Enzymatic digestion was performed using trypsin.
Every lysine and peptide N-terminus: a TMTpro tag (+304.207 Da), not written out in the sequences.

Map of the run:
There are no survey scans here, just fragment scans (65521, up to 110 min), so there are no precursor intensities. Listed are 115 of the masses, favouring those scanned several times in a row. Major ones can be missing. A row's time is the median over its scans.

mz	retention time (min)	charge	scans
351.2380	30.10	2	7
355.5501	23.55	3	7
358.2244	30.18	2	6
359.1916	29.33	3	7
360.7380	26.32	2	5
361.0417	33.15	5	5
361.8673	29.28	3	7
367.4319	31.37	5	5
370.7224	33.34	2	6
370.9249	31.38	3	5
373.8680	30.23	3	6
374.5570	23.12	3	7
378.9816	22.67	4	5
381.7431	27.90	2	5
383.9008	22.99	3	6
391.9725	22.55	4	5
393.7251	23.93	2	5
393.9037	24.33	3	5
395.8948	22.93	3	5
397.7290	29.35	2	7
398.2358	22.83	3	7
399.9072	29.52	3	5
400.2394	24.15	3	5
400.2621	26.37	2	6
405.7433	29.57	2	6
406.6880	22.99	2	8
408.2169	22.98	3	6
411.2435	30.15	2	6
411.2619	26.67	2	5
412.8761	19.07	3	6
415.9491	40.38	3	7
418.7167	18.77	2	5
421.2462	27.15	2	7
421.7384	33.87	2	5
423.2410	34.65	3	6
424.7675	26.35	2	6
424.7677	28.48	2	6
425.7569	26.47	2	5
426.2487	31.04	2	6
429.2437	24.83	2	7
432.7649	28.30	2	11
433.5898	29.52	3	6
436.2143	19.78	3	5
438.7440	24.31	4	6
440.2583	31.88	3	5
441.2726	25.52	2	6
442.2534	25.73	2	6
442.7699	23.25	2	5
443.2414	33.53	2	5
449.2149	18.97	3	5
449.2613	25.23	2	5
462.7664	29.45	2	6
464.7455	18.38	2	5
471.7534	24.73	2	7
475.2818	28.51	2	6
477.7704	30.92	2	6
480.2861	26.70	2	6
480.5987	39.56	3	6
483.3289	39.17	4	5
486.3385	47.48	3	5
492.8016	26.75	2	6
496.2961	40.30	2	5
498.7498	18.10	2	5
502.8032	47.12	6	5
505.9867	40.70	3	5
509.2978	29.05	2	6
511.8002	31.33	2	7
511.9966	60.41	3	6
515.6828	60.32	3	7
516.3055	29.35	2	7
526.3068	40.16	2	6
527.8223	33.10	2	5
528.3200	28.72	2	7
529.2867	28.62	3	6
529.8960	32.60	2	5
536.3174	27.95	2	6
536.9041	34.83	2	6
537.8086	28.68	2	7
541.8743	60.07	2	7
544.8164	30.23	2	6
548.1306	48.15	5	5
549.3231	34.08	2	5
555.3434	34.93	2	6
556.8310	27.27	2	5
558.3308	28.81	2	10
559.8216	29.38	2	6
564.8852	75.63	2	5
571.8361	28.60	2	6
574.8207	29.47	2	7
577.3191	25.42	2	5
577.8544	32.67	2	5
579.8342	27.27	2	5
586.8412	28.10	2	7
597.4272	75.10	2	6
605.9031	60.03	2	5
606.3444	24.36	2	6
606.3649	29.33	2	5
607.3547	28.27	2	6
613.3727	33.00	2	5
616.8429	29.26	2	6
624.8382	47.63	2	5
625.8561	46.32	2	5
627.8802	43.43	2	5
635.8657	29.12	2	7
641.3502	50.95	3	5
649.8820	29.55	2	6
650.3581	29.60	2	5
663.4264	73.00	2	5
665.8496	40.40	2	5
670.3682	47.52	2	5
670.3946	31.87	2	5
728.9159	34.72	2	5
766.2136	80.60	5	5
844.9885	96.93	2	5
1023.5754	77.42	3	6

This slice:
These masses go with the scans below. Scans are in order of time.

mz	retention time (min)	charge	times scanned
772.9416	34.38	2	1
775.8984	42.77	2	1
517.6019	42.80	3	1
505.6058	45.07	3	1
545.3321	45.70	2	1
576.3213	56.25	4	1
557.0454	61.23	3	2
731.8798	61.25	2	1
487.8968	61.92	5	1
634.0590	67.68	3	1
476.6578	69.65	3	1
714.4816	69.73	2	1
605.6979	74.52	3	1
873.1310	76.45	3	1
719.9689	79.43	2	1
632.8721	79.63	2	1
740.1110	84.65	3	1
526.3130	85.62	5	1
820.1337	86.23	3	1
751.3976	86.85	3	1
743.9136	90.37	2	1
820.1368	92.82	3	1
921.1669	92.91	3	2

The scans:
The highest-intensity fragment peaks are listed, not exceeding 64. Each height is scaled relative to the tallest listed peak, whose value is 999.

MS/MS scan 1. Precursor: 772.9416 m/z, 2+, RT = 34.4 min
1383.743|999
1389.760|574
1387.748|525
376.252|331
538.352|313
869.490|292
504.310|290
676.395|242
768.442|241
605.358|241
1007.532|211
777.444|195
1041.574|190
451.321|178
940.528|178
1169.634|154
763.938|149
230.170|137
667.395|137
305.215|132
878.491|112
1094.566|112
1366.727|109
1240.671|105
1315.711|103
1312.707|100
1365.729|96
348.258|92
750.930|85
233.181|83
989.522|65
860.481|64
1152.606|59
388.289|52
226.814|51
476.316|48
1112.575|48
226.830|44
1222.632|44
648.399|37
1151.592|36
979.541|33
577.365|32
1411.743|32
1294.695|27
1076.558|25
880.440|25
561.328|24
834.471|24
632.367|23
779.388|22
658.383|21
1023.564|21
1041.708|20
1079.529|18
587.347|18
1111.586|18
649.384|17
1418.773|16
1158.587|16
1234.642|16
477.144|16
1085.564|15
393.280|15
Interpreted peaks: 451.32 y1 +K, 538.35 y2 +S, 667.40 y3 +E, 768.44 y4 +T, 869.49 y5 +T, 940.53 y6 +A, 1041.57 y7 +T, 1169.63 y8 +Q, 376.25 b1 +A, 504.31 b2 +Q, 605.36 b3 +T, 676.40 b4 +A, 777.44 b5 +T, 878.49 b6 +T, 1007.53 b7 +E, 1094.57 b8 +S, 649.38 y3-H2O, 1023.56 y7-H2O, 1152.61 y8-NH3, 587.35 b3-H2O, 658.38 b4-H2O, 860.48 b6-H2O, 989.52 b7-H2O, 1076.56 b8-H2O, 348.26 a1, 476.32 a2, 577.37 a3, 648.40 a4, 979.54 a7, 763.94 precursor-H2O^2+, 305.22 cleaved tag
Call: AQTATTESK
Reliability: very high, 99%

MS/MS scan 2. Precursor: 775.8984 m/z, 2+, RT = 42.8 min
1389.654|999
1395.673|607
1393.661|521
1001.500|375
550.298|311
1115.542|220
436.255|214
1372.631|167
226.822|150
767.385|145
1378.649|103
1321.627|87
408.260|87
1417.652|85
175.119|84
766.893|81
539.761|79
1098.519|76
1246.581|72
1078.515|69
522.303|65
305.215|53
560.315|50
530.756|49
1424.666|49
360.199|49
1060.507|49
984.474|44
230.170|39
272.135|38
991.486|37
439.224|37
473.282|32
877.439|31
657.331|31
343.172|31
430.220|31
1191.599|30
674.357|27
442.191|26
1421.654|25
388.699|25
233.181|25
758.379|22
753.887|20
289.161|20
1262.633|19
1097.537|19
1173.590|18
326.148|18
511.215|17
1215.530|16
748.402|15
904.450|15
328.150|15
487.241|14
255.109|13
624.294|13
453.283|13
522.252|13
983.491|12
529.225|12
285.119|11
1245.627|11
Interpreted peaks: 175.12 y1 +R, 289.16 y2 +N, 360.20 y3 +A, 473.28 y4 +I, 560.32 y5 +S, 674.36 y6 +N, 904.45 y8 +ET, 1001.50 y9 +P, 1115.54 y10 +N, 436.26 b1 +M, 550.30 b2 +N, 877.44 b5 +PET, 991.49 b6 +N, 1078.52 b7 +S, 1191.60 b8 +I, 1262.63 b9 +A, 272.14 y2-NH3, 343.17 y3-NH3, 657.33 y6-NH3, 983.49 y9-H2O, 984.47 y9-NH3, 1097.54 y10-H2O, 1098.52 y10-NH3, 758.38 b4-H2O, 1060.51 b7-H2O, 1173.59 b8-H2O, 408.26 a1, 522.30 a2, 766.89 precursor-H2O^2+, 767.39 precursor-NH3^2+, 328.15 PET internal, 442.19 NPET internal, 529.23 PETNS internal, 305.22 cleaved tag
Call: MNPETNSIANR
Reliability: very high, 99%

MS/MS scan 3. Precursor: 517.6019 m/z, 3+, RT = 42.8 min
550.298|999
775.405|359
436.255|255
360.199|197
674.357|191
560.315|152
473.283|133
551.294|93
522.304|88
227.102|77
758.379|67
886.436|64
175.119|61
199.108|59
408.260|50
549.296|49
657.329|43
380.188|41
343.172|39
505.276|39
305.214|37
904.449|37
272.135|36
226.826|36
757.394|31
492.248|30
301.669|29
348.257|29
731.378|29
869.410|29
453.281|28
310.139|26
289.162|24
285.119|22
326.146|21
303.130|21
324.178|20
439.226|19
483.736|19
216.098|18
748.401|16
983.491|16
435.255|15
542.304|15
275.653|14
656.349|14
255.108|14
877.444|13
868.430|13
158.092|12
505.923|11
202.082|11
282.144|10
The same neutral mass as scan 2, in a different charge state and at about the same time. Shared peaks include scan 2's b5, y1, y2, y3, y4, y5, y6 and y8.
Interpreted peaks: 175.12 y1 +R, 289.16 y2 +N, 360.20 y3 +A, 473.28 y4 +I, 560.32 y5 +S, 674.36 y6 +N, 775.41 y7 +T, 904.45 y8 +E, 436.26 b1 +M, 550.30 b2 +N, 877.44 b5 +PET, 158.09 y1-NH3, 272.14 y2-NH3, 343.17 y3-NH3, 542.30 y5-H2O, 656.35 y6-H2O, 657.33 y6-NH3, 757.39 y7-H2O, 886.44 y8-H2O, 983.49 y9-H2O, 492.25 y9-H2O^2+, 758.38 b4-H2O, 408.26 a1, 522.30 a2, 199.11 PE-CO internal, 202.08 NS internal, 216.10 TN internal, 227.10 PE internal, 285.12 TNS-H2O internal, 303.13 TNS internal, 305.21 cleaved tag
Call: MNPETNSIANR
Reliability: very high, 99%

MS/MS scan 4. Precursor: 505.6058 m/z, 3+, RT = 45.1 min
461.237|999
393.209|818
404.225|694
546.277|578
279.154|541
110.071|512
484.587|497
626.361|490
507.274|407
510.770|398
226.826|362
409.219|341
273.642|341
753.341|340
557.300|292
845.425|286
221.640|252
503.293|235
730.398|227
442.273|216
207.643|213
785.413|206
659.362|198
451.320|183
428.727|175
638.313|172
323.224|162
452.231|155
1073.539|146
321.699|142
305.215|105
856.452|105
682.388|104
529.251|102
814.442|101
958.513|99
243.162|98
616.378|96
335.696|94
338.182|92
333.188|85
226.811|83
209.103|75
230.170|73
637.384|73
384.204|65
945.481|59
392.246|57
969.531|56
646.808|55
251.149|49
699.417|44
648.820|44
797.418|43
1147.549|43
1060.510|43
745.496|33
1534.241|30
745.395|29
Interpreted peaks: 338.18 y2 +YR, 409.22 y3 +A, 546.28 y4 +H, 273.64 y4^2+, 659.36 y5 +L, 730.40 y6 +A, 845.43 y7 +D, 958.51 y8 +L, 1073.54 y9 +D, 442.27 b1 +H, 221.64 b1^2+, 557.30 b2 +D, 279.15 b2^2+, 335.70 b3^2+ +L, 785.41 b4 +D, 393.21 b4^2+, 856.45 b5 +A, 428.73 b5^2+, 969.53 b6 +L, 529.25 y4-NH3, 384.20 b4-H2O^2+, 209.10 HA internal, 251.15 LH internal, 110.07 immonium H, 305.22 cleaved tag
Call: HDLDALHAYR
Reliability: very high, 99%

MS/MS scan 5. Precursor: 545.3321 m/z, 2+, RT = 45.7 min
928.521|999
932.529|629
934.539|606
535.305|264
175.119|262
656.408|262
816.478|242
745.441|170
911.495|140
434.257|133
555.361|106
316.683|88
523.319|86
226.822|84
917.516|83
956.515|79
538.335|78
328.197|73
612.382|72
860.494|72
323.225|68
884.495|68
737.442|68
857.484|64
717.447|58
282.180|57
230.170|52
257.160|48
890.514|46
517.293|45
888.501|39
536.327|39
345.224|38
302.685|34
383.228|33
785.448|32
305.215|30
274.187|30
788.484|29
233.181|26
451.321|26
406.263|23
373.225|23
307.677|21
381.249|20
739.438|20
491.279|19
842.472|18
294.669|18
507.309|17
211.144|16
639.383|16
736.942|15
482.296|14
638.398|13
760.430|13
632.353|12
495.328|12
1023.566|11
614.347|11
Interpreted peaks: 175.12 y1 +R, 274.19 y2 +V, 345.22 y3 +A, 555.36 y5 +PI, 656.41 y6 +T, 434.26 b1 +E, 535.31 b2 +T, 632.35 b3 +P, 745.44 b4 +I, 816.48 b5 +A, 257.16 y2-NH3, 328.20 y3-NH3, 538.34 y5-NH3, 638.40 y6-H2O, 639.38 y6-NH3, 517.29 b2-H2O, 614.35 b3-H2O, 406.26 a1, 507.31 a2, 717.45 a4, 788.48 a5, 536.33 precursor-H2O^2+, 282.18 PIA internal, 381.25 PIAV internal, 383.23 TPIA internal, 305.22 cleaved tag
Call: ETPIAVR
Reliability: very high, 99%

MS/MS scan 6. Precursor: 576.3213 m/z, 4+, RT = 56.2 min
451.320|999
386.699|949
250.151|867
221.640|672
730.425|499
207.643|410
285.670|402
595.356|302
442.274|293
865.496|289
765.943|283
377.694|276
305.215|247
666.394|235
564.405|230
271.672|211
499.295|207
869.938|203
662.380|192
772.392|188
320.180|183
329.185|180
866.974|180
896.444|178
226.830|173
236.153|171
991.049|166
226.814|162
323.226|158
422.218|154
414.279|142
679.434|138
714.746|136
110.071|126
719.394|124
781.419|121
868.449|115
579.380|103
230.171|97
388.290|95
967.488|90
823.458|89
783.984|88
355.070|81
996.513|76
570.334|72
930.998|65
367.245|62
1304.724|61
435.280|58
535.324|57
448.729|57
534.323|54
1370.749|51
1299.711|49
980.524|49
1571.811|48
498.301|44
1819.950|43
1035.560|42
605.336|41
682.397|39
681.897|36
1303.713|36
Interpreted peaks: 451.32 y1 +K, 564.41 y2 +L, 679.43 y3 +D, 865.50 y5 +GE, 980.52 y6 +N(+0.98), 681.90 y9^2+ +LRL, 730.43 y10^2+ +P, 765.94 y11^2+ +A, 823.46 y12^2+ +D, 866.97 y13^2+ +S, 931.00 y15^2+ +GA, 442.27 b1 +H, 221.64 b1^2+, 499.30 b2 +G, 250.15 b2^2+, 570.33 b3 +A, 285.67 b3^2+, 329.19 b4^2+ +S, 772.39 b5 +D, 386.70 b5^2+, 422.22 b6^2+ +A, 605.34 b9^2+ +PLR, 719.39 b11^2+ +LN(+0.98), 869.94 b14^2+ +GED, 320.18 b4-H2O^2+, 377.69 b5-H2O^2+, 1035.56 b8-H2O, 414.28 a1, 367.25 PLR internal, 498.30 LRLN(+0.98) internal, 595.36 PLRLN(+0.98) internal, 110.07 immonium H, 305.22 cleaved tag, 682.40 y9^2+ isotope
Call: HGASDAPLRLN(+0.98)GEDLK
Reliability: very high, 98%

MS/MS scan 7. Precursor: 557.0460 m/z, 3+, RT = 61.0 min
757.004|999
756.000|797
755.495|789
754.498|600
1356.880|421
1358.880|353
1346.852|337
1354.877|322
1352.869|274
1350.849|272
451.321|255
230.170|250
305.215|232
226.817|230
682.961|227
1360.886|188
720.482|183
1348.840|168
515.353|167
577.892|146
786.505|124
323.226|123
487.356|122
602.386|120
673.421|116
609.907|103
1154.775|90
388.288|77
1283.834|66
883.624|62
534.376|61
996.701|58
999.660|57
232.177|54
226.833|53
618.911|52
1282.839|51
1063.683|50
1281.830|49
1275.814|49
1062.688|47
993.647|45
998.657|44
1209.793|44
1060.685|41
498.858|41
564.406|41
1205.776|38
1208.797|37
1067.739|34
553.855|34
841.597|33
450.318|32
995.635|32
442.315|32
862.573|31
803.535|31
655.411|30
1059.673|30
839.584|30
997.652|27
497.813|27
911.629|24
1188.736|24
Interpreted peaks: 451.32 y1 +K, 883.62 y2 +K, 442.32 y2^2+, 996.70 y3 +L, 498.86 y3^2+, 1067.74 y4 +A, 534.38 y4^2+, 1154.78 y5 +S, 577.89 y5^2+, 515.35 b2 +PI, 602.39 b3 +S, 673.42 b4 +A, 786.51 b5 +L, 609.91 b6^2+ +K, 655.41 b4-H2O, 487.36 a2, 305.22 cleaved tag
Call: PISALKK
Reliability: moderate, 75%
Also possible: none of these [very low, 25%]

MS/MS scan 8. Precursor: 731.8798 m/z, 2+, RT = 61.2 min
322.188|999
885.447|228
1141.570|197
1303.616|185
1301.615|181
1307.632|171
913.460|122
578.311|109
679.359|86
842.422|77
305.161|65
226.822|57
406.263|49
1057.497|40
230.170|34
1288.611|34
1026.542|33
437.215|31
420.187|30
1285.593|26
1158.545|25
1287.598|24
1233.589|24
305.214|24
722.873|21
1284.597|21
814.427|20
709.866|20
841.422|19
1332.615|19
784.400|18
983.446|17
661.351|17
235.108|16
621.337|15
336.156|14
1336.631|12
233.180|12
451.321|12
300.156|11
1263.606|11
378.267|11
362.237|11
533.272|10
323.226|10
Interpreted peaks: 322.19 y2 +FR, 437.22 y3 +D, 621.34 y5 +AI, 784.40 y6 +Y, 885.45 y7 +T, 1057.50 y9 +GD, 406.26 b1 +T, 578.31 b3 +GD, 679.36 b4 +T, 842.42 b5 +Y, 913.46 b6 +A, 1026.54 b7 +I, 1141.57 b8 +D, 305.16 y2-NH3, 420.19 y3-NH3, 533.27 y4-NH3, 983.45 y8-NH3, 661.35 b4-H2O, 378.27 a1, 814.43 a5, 722.87 precursor-H2O^2+, 235.11 YA internal, 300.16 AID internal, 336.16 TYA internal, 305.21 cleaved tag
Call: TGDTYAIDFR
Reliability: very high, 99%

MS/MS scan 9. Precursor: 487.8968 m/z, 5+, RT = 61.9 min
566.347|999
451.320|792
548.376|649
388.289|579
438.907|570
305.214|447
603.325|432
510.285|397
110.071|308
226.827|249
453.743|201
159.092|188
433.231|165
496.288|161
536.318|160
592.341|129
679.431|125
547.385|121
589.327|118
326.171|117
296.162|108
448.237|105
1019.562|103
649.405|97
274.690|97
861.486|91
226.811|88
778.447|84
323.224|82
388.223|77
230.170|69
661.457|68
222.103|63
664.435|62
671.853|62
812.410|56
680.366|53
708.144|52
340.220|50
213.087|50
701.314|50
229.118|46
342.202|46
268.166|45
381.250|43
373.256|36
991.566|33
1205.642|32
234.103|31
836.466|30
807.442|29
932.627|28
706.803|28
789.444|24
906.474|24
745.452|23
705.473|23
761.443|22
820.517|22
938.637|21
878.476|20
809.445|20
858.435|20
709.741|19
Interpreted peaks: 451.32 y1 +K, 548.38 y2 +P, 274.69 y2^2+, 661.46 y3 +L, 547.39 y4^2+ +K, 388.22 b4^2+, 906.47 b5 +M, 453.74 b5^2+, 1019.56 b6 +L, 510.29 b6^2+, 1205.64 b7 +W, 603.33 b7^2+, 671.85 b8^2+ +H, 448.24 b8^3+, 592.34 b9^3+ +K, 991.57 a6, 110.07 immonium H, 159.09 immonium W, 305.21 cleaved tag
Call: RAENMLWHKLPK
Reliability: very high, 99%

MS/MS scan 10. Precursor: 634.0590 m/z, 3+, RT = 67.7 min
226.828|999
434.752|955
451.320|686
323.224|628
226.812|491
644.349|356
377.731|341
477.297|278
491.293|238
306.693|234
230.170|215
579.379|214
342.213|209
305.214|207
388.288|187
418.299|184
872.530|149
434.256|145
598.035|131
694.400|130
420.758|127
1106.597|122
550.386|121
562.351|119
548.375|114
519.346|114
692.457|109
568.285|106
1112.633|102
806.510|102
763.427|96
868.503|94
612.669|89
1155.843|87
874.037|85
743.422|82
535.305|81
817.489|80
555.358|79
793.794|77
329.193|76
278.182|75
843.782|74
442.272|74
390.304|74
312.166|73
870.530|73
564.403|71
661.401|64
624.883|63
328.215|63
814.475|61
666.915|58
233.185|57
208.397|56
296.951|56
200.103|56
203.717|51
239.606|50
Interpreted peaks: 451.32 y1 +K, 579.38 y2 +Q, 692.46 y3 +L, 806.51 y4 +N, 418.30 b1 +I, 555.36 b2 +H, 278.18 b2^2+, 306.69 b3^2+ +G, 342.21 b4^2+ +A, 377.73 b5^2+ +A, 868.50 b6 +N, 434.75 b6^2+, 491.29 b7^2+ +I, 661.40 b10^2+ +LNL, 562.35 y2-NH3, 390.30 a1, 200.10 GAA internal, 305.21 cleaved tag
Call: IHGAANILNLQK
Reliability: very high, 99%

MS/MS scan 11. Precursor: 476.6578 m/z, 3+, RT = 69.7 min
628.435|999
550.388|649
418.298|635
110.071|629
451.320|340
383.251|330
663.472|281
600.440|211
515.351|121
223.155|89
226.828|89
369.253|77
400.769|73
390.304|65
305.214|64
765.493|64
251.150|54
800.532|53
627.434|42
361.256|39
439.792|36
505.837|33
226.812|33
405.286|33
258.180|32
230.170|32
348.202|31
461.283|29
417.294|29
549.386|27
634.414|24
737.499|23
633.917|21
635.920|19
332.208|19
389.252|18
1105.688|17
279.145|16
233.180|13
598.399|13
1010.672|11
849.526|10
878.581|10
Interpreted peaks: 451.32 y1 +K, 550.39 y2 +V, 663.47 y3 +I, 800.53 y4 +H, 400.77 y4^2+, 1010.67 y6 +PI, 505.84 y6^2+, 418.30 b1 +L, 515.35 b2 +P, 628.44 b3 +I, 765.49 b4 +H, 383.25 b4^2+, 878.58 b5 +I, 439.79 b5^2+, 390.30 a1, 600.44 a3, 737.50 a4, 223.16 IH-CO internal, 251.15 IH internal, 348.20 PIH internal, 110.07 immonium H, 305.21 cleaved tag
Call: LPIHIVK
Reliability: very high, 99%

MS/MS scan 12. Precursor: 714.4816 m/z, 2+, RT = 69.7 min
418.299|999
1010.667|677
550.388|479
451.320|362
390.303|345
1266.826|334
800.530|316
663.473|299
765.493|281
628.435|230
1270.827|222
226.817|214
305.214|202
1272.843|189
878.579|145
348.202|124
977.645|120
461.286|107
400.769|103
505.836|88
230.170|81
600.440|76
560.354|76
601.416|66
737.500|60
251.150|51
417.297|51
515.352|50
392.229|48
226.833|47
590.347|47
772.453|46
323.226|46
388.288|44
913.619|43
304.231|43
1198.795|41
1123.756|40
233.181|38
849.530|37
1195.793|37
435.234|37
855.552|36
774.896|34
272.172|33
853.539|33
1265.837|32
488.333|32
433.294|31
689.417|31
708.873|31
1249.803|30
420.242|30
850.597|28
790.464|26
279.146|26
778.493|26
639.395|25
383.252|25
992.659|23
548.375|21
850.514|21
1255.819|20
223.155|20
The same neutral mass as scan 11, in a different charge state and at about the same time. The peaks in common include that scan's b5, y1, y2, y3, y4, y4^2+, y6 and y6^2+.
Interpreted peaks: 451.32 y1 +K, 550.39 y2 +V, 663.47 y3 +I, 800.53 y4 +H, 400.77 y4^2+, 913.62 y5 +I, 1010.67 y6 +P, 505.84 y6^2+, 418.30 b1 +L, 515.35 b2 +P, 628.44 b3 +I, 765.49 b4 +H, 383.25 b4^2+, 878.58 b5 +I, 977.65 b6 +V, 390.30 a1, 600.44 a3, 737.50 a4, 223.16 IH-CO internal, 251.15 IH internal, 348.20 PIH internal, 461.29 PIHI internal, 560.35 PIHIV internal, 305.21 cleaved tag
Call: LPIHIVK
Reliability: very high, 99%

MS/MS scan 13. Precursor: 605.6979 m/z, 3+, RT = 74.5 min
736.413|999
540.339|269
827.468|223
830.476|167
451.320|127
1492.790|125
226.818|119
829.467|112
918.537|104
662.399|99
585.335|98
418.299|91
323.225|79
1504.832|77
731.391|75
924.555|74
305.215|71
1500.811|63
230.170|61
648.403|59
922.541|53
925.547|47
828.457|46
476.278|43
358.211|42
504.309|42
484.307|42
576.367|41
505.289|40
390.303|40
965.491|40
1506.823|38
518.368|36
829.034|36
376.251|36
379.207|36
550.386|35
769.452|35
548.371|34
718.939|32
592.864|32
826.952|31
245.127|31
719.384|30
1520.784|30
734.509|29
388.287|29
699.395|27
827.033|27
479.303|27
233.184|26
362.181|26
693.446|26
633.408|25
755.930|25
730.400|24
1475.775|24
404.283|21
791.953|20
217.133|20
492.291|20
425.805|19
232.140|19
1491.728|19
Interpreted peaks: 232.14 y2 +GR, 379.21 y3 +F, 492.29 y4 +I, 736.41 y6 +PF, 965.49 y9 +GGD, 699.40 y10^2+ +K, 418.30 b1 +L, 425.81 b2^2+ +K, 540.34 b5^2+ +GGD, 662.40 b7^2+ +PF, 718.94 b8^2+ +I, 362.18 y3-NH3, 719.38 y6-NH3, 390.30 a1, 358.21 PFI internal, 305.22 cleaved tag
Call: LKGGDPFIFGR
Reliability: very high, 99%

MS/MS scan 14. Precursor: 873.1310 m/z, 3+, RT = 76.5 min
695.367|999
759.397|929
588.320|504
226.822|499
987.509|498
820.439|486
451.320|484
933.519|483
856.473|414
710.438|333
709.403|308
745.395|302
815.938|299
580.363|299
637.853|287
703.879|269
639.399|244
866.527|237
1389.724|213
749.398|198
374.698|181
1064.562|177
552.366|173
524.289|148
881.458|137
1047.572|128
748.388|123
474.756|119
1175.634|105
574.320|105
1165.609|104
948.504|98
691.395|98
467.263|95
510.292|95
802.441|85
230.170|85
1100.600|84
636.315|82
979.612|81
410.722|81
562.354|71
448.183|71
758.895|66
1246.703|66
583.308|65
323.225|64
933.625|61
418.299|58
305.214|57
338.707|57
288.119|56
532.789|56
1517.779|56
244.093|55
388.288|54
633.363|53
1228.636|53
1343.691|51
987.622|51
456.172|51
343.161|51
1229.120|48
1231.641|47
Interpreted peaks: 451.32 y1 +K, 580.36 y2 +E, 709.40 y3 +E, 856.47 y4 +F, 987.51 y5 +M, 1100.60 y6 +I, 1343.69 y8 +DQ, 633.36 b3 +RGD, 748.39 b4 +D, 374.70 b4^2+, 948.50 b6 +VT, 474.76 b6^2+, 1047.57 b7 +V, 524.29 b7^2+, 1175.63 b8 +Q, 588.32 b8^2+, 637.85 b9^2+ +V, 1389.72 b10 +D, 695.37 b10^2+, 1517.78 b11 +Q, 759.40 b11^2+, 815.94 b12^2+ +I, 881.46 b13^2+ +M, 562.35 y2-H2O, 691.40 y3-H2O, 244.09 DQ internal, 343.16 QVD internal, 305.21 cleaved tag
Call: RGDDVTVQVDQIMFEEK
Reliability: very high, 99%

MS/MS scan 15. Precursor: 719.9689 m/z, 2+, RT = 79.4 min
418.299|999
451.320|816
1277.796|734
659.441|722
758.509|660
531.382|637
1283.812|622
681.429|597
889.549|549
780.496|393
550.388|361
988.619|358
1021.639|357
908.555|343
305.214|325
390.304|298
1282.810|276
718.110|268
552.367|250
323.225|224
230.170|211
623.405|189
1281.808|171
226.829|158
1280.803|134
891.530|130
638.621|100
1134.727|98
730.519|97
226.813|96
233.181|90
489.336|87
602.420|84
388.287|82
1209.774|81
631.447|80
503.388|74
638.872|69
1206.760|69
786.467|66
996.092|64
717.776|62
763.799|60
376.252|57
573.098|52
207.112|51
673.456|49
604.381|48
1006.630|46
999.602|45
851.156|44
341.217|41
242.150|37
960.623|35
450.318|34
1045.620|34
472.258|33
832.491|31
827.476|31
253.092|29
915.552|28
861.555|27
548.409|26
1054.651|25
Interpreted peaks: 451.32 y1 +K, 550.39 y2 +V, 681.43 y3 +M, 780.50 y4 +V, 908.56 y5 +Q, 1021.64 y6 +I, 418.30 b1 +L, 531.38 b2 +I, 659.44 b3 +Q, 758.51 b4 +V, 889.55 b5 +M, 988.62 b6 +V, 891.53 y5-NH3, 390.30 a1, 503.39 a2, 631.45 a3, 730.52 a4, 861.56 a5, 960.62 a6, 242.15 IQ internal, 341.22 IQV internal, 472.26 IQVM internal, 305.21 cleaved tag
Call: LIQVMVK
Reliability: very high, 99%

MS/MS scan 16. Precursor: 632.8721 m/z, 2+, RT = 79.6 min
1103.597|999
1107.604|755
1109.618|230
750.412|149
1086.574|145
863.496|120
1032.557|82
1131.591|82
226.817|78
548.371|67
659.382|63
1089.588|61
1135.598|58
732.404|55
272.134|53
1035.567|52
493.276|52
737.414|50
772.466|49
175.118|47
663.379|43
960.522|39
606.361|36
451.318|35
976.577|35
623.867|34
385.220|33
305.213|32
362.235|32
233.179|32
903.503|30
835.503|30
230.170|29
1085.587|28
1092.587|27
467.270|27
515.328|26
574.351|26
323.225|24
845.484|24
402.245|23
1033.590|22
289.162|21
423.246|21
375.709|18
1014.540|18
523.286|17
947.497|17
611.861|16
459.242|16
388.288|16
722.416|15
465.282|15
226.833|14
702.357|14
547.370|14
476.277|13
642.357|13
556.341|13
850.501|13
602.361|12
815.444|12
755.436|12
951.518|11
Interpreted peaks: 175.12 y1 +R, 289.16 y3 +GG, 402.25 y4 +L, 515.33 y5 +L, 602.36 y6 +S, 659.38 y7 +G, 772.47 y8 +L, 903.50 y9 +M, 362.24 b1 +G, 493.28 b2 +M, 606.36 b3 +L, 663.38 b4 +G, 750.41 b5 +S, 863.50 b6 +L, 976.58 b7 +L, 272.13 y3-NH3, 385.22 y4-NH3, 642.36 y7-NH3, 755.44 y8-NH3, 732.40 b5-H2O, 845.48 b6-H2O, 465.28 a2, 722.42 a5, 835.50 a6, 623.87 precursor-H2O^2+, 305.21 cleaved tag
Call: GMLGSLLGGR
Reliability: very high, 99%

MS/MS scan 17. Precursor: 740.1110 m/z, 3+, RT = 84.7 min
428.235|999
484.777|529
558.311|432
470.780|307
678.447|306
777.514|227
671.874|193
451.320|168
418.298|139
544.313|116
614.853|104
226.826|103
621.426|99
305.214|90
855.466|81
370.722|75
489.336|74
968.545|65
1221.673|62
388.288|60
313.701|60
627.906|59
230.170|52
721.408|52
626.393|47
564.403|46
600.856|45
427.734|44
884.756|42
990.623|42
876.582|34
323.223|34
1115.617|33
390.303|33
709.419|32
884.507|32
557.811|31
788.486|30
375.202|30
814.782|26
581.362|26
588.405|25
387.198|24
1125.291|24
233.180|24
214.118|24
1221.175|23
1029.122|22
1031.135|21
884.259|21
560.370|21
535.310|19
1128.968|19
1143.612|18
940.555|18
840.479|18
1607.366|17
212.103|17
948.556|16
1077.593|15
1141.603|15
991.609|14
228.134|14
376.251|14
Interpreted peaks: 451.32 y1 +K, 564.40 y2 +L, 621.43 y3 +G, 678.45 y4 +G, 777.51 y5 +V, 876.58 y6 +V, 990.62 y7 +N, 418.30 b1 +L, 489.34 b2 +A, 626.39 b3 +H, 313.70 b3^2+, 370.72 b4^2+ +N, 855.47 b5 +D, 428.24 b5^2+, 968.55 b6 +I, 484.78 b6^2+, 1115.62 b7 +F, 558.31 b7^2+, 614.85 b8^2+ +I, 671.87 b9^2+ +N, 721.41 b10^2+ +V, 884.51 b14^2+, 390.30 a1, 940.56 a6, 214.12 NV internal, 228.13 IN internal, 375.20 FIN internal, 305.21 cleaved tag
Call: LAHNDIFINVVGGLK
Reliability: very high, 99%

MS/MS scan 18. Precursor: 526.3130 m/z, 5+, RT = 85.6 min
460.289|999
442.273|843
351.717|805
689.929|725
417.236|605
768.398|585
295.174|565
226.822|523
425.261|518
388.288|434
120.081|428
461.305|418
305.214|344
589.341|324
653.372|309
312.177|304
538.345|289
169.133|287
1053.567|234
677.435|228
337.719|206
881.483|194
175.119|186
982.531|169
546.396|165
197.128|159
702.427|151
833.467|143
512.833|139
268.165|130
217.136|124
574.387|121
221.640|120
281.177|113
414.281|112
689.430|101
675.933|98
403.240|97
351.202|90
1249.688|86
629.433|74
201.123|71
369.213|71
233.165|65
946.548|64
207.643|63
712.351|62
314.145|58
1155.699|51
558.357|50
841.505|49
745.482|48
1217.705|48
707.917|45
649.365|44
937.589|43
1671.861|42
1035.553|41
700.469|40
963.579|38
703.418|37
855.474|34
Interpreted peaks: 175.12 y1 +R, 312.18 y2 +H, 425.26 y3 +L, 538.35 y4 +I, 653.37 y5 +D, 768.40 y6 +D, 881.48 y7 +L, 982.53 y8 +T, 1053.57 y9 +A, 1249.69 y11 +PV, 841.51 y12^2+ +K, 442.27 b1 +H, 221.64 b1^2+, 589.34 b2 +F, 295.17 b2^2+, 702.43 b3 +L, 351.72 b3^2+, 833.47 b4 +M, 417.24 b4^2+, 946.55 b5 +I, 689.93 b6^2+ +K, 460.29 b6^3+, 1035.55 y9-H2O, 414.28 a1, 169.13 PV-CO internal, 197.13 PV internal, 268.17 PVA internal, 369.21 PVAT internal, 546.40 IK internal, 629.43 KPV internal, 677.44 MIK internal, 700.47 KPVA internal, 120.08 immonium F, 305.21 cleaved tag
Call: HFLMIKPVATLDDILHR
Reliability: very high, 99%

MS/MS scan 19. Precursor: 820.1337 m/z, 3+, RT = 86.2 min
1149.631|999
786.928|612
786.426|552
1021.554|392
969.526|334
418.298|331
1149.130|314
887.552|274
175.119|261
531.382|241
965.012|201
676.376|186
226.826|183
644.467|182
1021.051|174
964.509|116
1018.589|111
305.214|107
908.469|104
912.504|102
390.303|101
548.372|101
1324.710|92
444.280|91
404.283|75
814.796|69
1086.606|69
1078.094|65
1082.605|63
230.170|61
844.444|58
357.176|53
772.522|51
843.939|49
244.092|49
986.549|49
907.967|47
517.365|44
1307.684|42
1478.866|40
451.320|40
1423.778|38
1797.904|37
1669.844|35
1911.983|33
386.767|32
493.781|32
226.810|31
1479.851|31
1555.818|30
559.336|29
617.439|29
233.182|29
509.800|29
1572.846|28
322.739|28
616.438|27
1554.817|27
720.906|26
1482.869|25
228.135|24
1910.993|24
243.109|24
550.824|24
Interpreted peaks: 175.12 y1 +R, 676.38 y5, 986.55 y8 +GPR, 493.78 y8^2+, 720.91 y12^2+, 786.43 y13^2+ +M, 843.94 y14^2+ +D, 907.97 y15^2+ +Q, 964.51 y16^2+ +L, 1021.05 y17^2+ +L, 418.30 b1 +I, 531.38 b2 +L, 644.47 b3 +L, 772.52 b4 +Q, 887.55 b5 +D, 1018.59 b6 +M, 912.50 y7-NH3, 969.53 y8-NH3, 1082.61 y9-NH3, 1324.71 y11-NH3, 1423.78 y12-NH3, 1554.82 y13-NH3, 1669.84 y14-NH3, 1797.90 y15-NH3, 1910.99 y16-NH3, 390.30 a1, 228.14 VQ internal, 243.11 QN internal, 244.09 QD internal, 357.18 LQD internal, 305.21 cleaved tag, 786.93 y13^2+ isotope, 844.44 y14^2+ isotope, 965.01 y16^2+ isotope, 1021.55 y17^2+ isotope, 1555.82 y13-NH3 isotope, 1911.98 y16-NH3 isotope
Call: ILLQDMVQNIGPRPQYLR
Reliability: very high, 99%

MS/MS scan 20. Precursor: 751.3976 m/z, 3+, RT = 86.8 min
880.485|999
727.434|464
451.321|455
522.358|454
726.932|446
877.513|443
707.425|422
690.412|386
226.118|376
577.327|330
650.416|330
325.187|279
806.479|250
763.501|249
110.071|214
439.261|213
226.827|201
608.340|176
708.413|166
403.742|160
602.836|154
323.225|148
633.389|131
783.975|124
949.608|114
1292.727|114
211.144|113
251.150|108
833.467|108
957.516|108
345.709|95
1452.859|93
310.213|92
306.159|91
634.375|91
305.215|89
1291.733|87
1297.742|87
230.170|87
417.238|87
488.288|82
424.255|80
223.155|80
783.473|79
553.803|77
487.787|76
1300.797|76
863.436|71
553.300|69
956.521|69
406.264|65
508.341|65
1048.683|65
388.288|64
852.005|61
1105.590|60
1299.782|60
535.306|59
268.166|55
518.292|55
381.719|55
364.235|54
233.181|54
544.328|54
Interpreted peaks: 306.16 y2 +MR, 863.44 y7, 535.31 b2 +ET, 634.38 b3 +V, 833.47 b5 +QA, 406.26 a1, 305.22 cleaved tag
Call: ETVQAVTDGALIDITDMR
Reliability: high, 90%

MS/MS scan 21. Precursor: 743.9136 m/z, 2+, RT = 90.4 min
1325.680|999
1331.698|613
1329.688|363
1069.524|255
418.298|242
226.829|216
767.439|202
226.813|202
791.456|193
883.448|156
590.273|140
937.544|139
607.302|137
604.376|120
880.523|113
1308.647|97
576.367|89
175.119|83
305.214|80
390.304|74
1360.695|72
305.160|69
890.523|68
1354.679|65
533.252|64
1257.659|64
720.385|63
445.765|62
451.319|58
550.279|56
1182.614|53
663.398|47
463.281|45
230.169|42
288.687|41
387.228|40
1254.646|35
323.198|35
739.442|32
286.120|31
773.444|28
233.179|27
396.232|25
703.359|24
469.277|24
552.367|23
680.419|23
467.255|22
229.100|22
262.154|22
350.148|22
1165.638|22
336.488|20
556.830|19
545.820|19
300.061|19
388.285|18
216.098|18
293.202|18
Interpreted peaks: 175.12 y1 +R, 550.28 y4 +PMF, 607.30 y5 +G, 720.39 y6 +I, 883.45 y7 +Y, 1069.52 y8 +W, 418.30 b1 +L, 604.38 b2 +W, 767.44 b3 +Y, 880.52 b4 +I, 937.54 b5 +G, 1165.64 b7 +PM, 305.16 y2-NH3, 533.25 y4-NH3, 590.27 y5-NH3, 703.36 y6-NH3, 390.30 a1, 739.44 a3, 286.12 GPM internal, 305.21 cleaved tag
Call: LWYIGPMFR
Reliability: very high, 99%

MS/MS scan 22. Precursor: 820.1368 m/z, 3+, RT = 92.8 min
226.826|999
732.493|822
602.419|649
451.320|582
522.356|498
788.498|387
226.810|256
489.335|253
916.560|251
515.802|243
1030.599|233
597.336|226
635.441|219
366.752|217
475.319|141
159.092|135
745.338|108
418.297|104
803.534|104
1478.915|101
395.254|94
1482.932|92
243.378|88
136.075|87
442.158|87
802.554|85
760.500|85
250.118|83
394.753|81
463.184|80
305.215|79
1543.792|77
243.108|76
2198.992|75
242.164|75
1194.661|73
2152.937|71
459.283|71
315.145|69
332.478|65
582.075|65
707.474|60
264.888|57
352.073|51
Interpreted peaks: 451.32 y1 +K, 522.36 y2 +A, 635.44 y3 +L, 732.49 y4 +P, 366.75 y4^2+, 803.53 y5 +A, 418.30 b1 +L, 489.34 b2 +A, 602.42 b3 +L, 788.50 b4 +W, 916.56 b5 +Q, 1030.60 b6 +N, 760.50 a4, 243.11 QN internal, 315.15 WQ internal, 442.16 YYD internal, 136.08 immonium Y, 159.09 immonium W, 305.22 cleaved tag
Call: LALWQNYYDALAPLAK
Reliability: very high, 99%

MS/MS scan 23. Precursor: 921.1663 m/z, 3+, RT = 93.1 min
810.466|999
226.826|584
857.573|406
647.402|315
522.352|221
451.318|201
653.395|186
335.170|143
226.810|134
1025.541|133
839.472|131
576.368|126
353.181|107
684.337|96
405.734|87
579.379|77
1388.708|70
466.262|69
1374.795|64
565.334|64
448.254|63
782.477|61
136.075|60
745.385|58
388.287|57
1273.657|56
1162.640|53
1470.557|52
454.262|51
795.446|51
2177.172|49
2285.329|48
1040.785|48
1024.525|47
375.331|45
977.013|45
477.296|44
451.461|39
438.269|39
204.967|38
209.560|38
Interpreted peaks: 451.32 y1 +K, 522.35 y2 +A, 653.40 y3 +M, 839.47 y4 +W, 1025.54 y6 +GE, 1273.66 y8 +TF, 477.30 b2 +TA, 576.37 b3 +V, 647.40 b4 +A, 810.47 b5 +Y, 1162.64 b9, 1374.80 b11 +LV, 353.18 PPAS internal, 466.26 PPASL internal, 565.33 PPASLV internal, 136.08 immonium Y
Call: TAVAYPPASLVNTFGEWMAK
Reliability: very high, 99%

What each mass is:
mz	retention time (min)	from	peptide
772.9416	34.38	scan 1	AQTATTESK
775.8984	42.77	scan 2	MNPETNSIANR
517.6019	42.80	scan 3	MNPETNSIANR
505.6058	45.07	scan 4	HDLDALHAYR
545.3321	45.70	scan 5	ETPIAVR
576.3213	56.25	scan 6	HGASDAPLRLN(+0.98)GEDLK
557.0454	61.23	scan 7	PISALKK (uncertain)
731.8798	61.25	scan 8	TGDTYAIDFR
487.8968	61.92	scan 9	RAENMLWHKLPK
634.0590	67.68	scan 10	IHGAANILNLQK
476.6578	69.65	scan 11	LPIHIVK
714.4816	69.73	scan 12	LPIHIVK
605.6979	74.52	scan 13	LKGGDPFIFGR
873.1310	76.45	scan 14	RGDDVTVQVDQIMFEEK
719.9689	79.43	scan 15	LIQVMVK
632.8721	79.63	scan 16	GMLGSLLGGR
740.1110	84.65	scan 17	LAHNDIFINVVGGLK
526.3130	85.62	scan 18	HFLMIKPVATLDDILHR
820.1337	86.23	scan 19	ILLQDMVQNIGPRPQYLR
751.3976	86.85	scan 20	ETVQAVTDGALIDITDMR
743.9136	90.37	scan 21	LWYIGPMFR
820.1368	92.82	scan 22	LALWQNYYDALAPLAK
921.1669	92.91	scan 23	TAVAYPPASLVNTFGEWMAK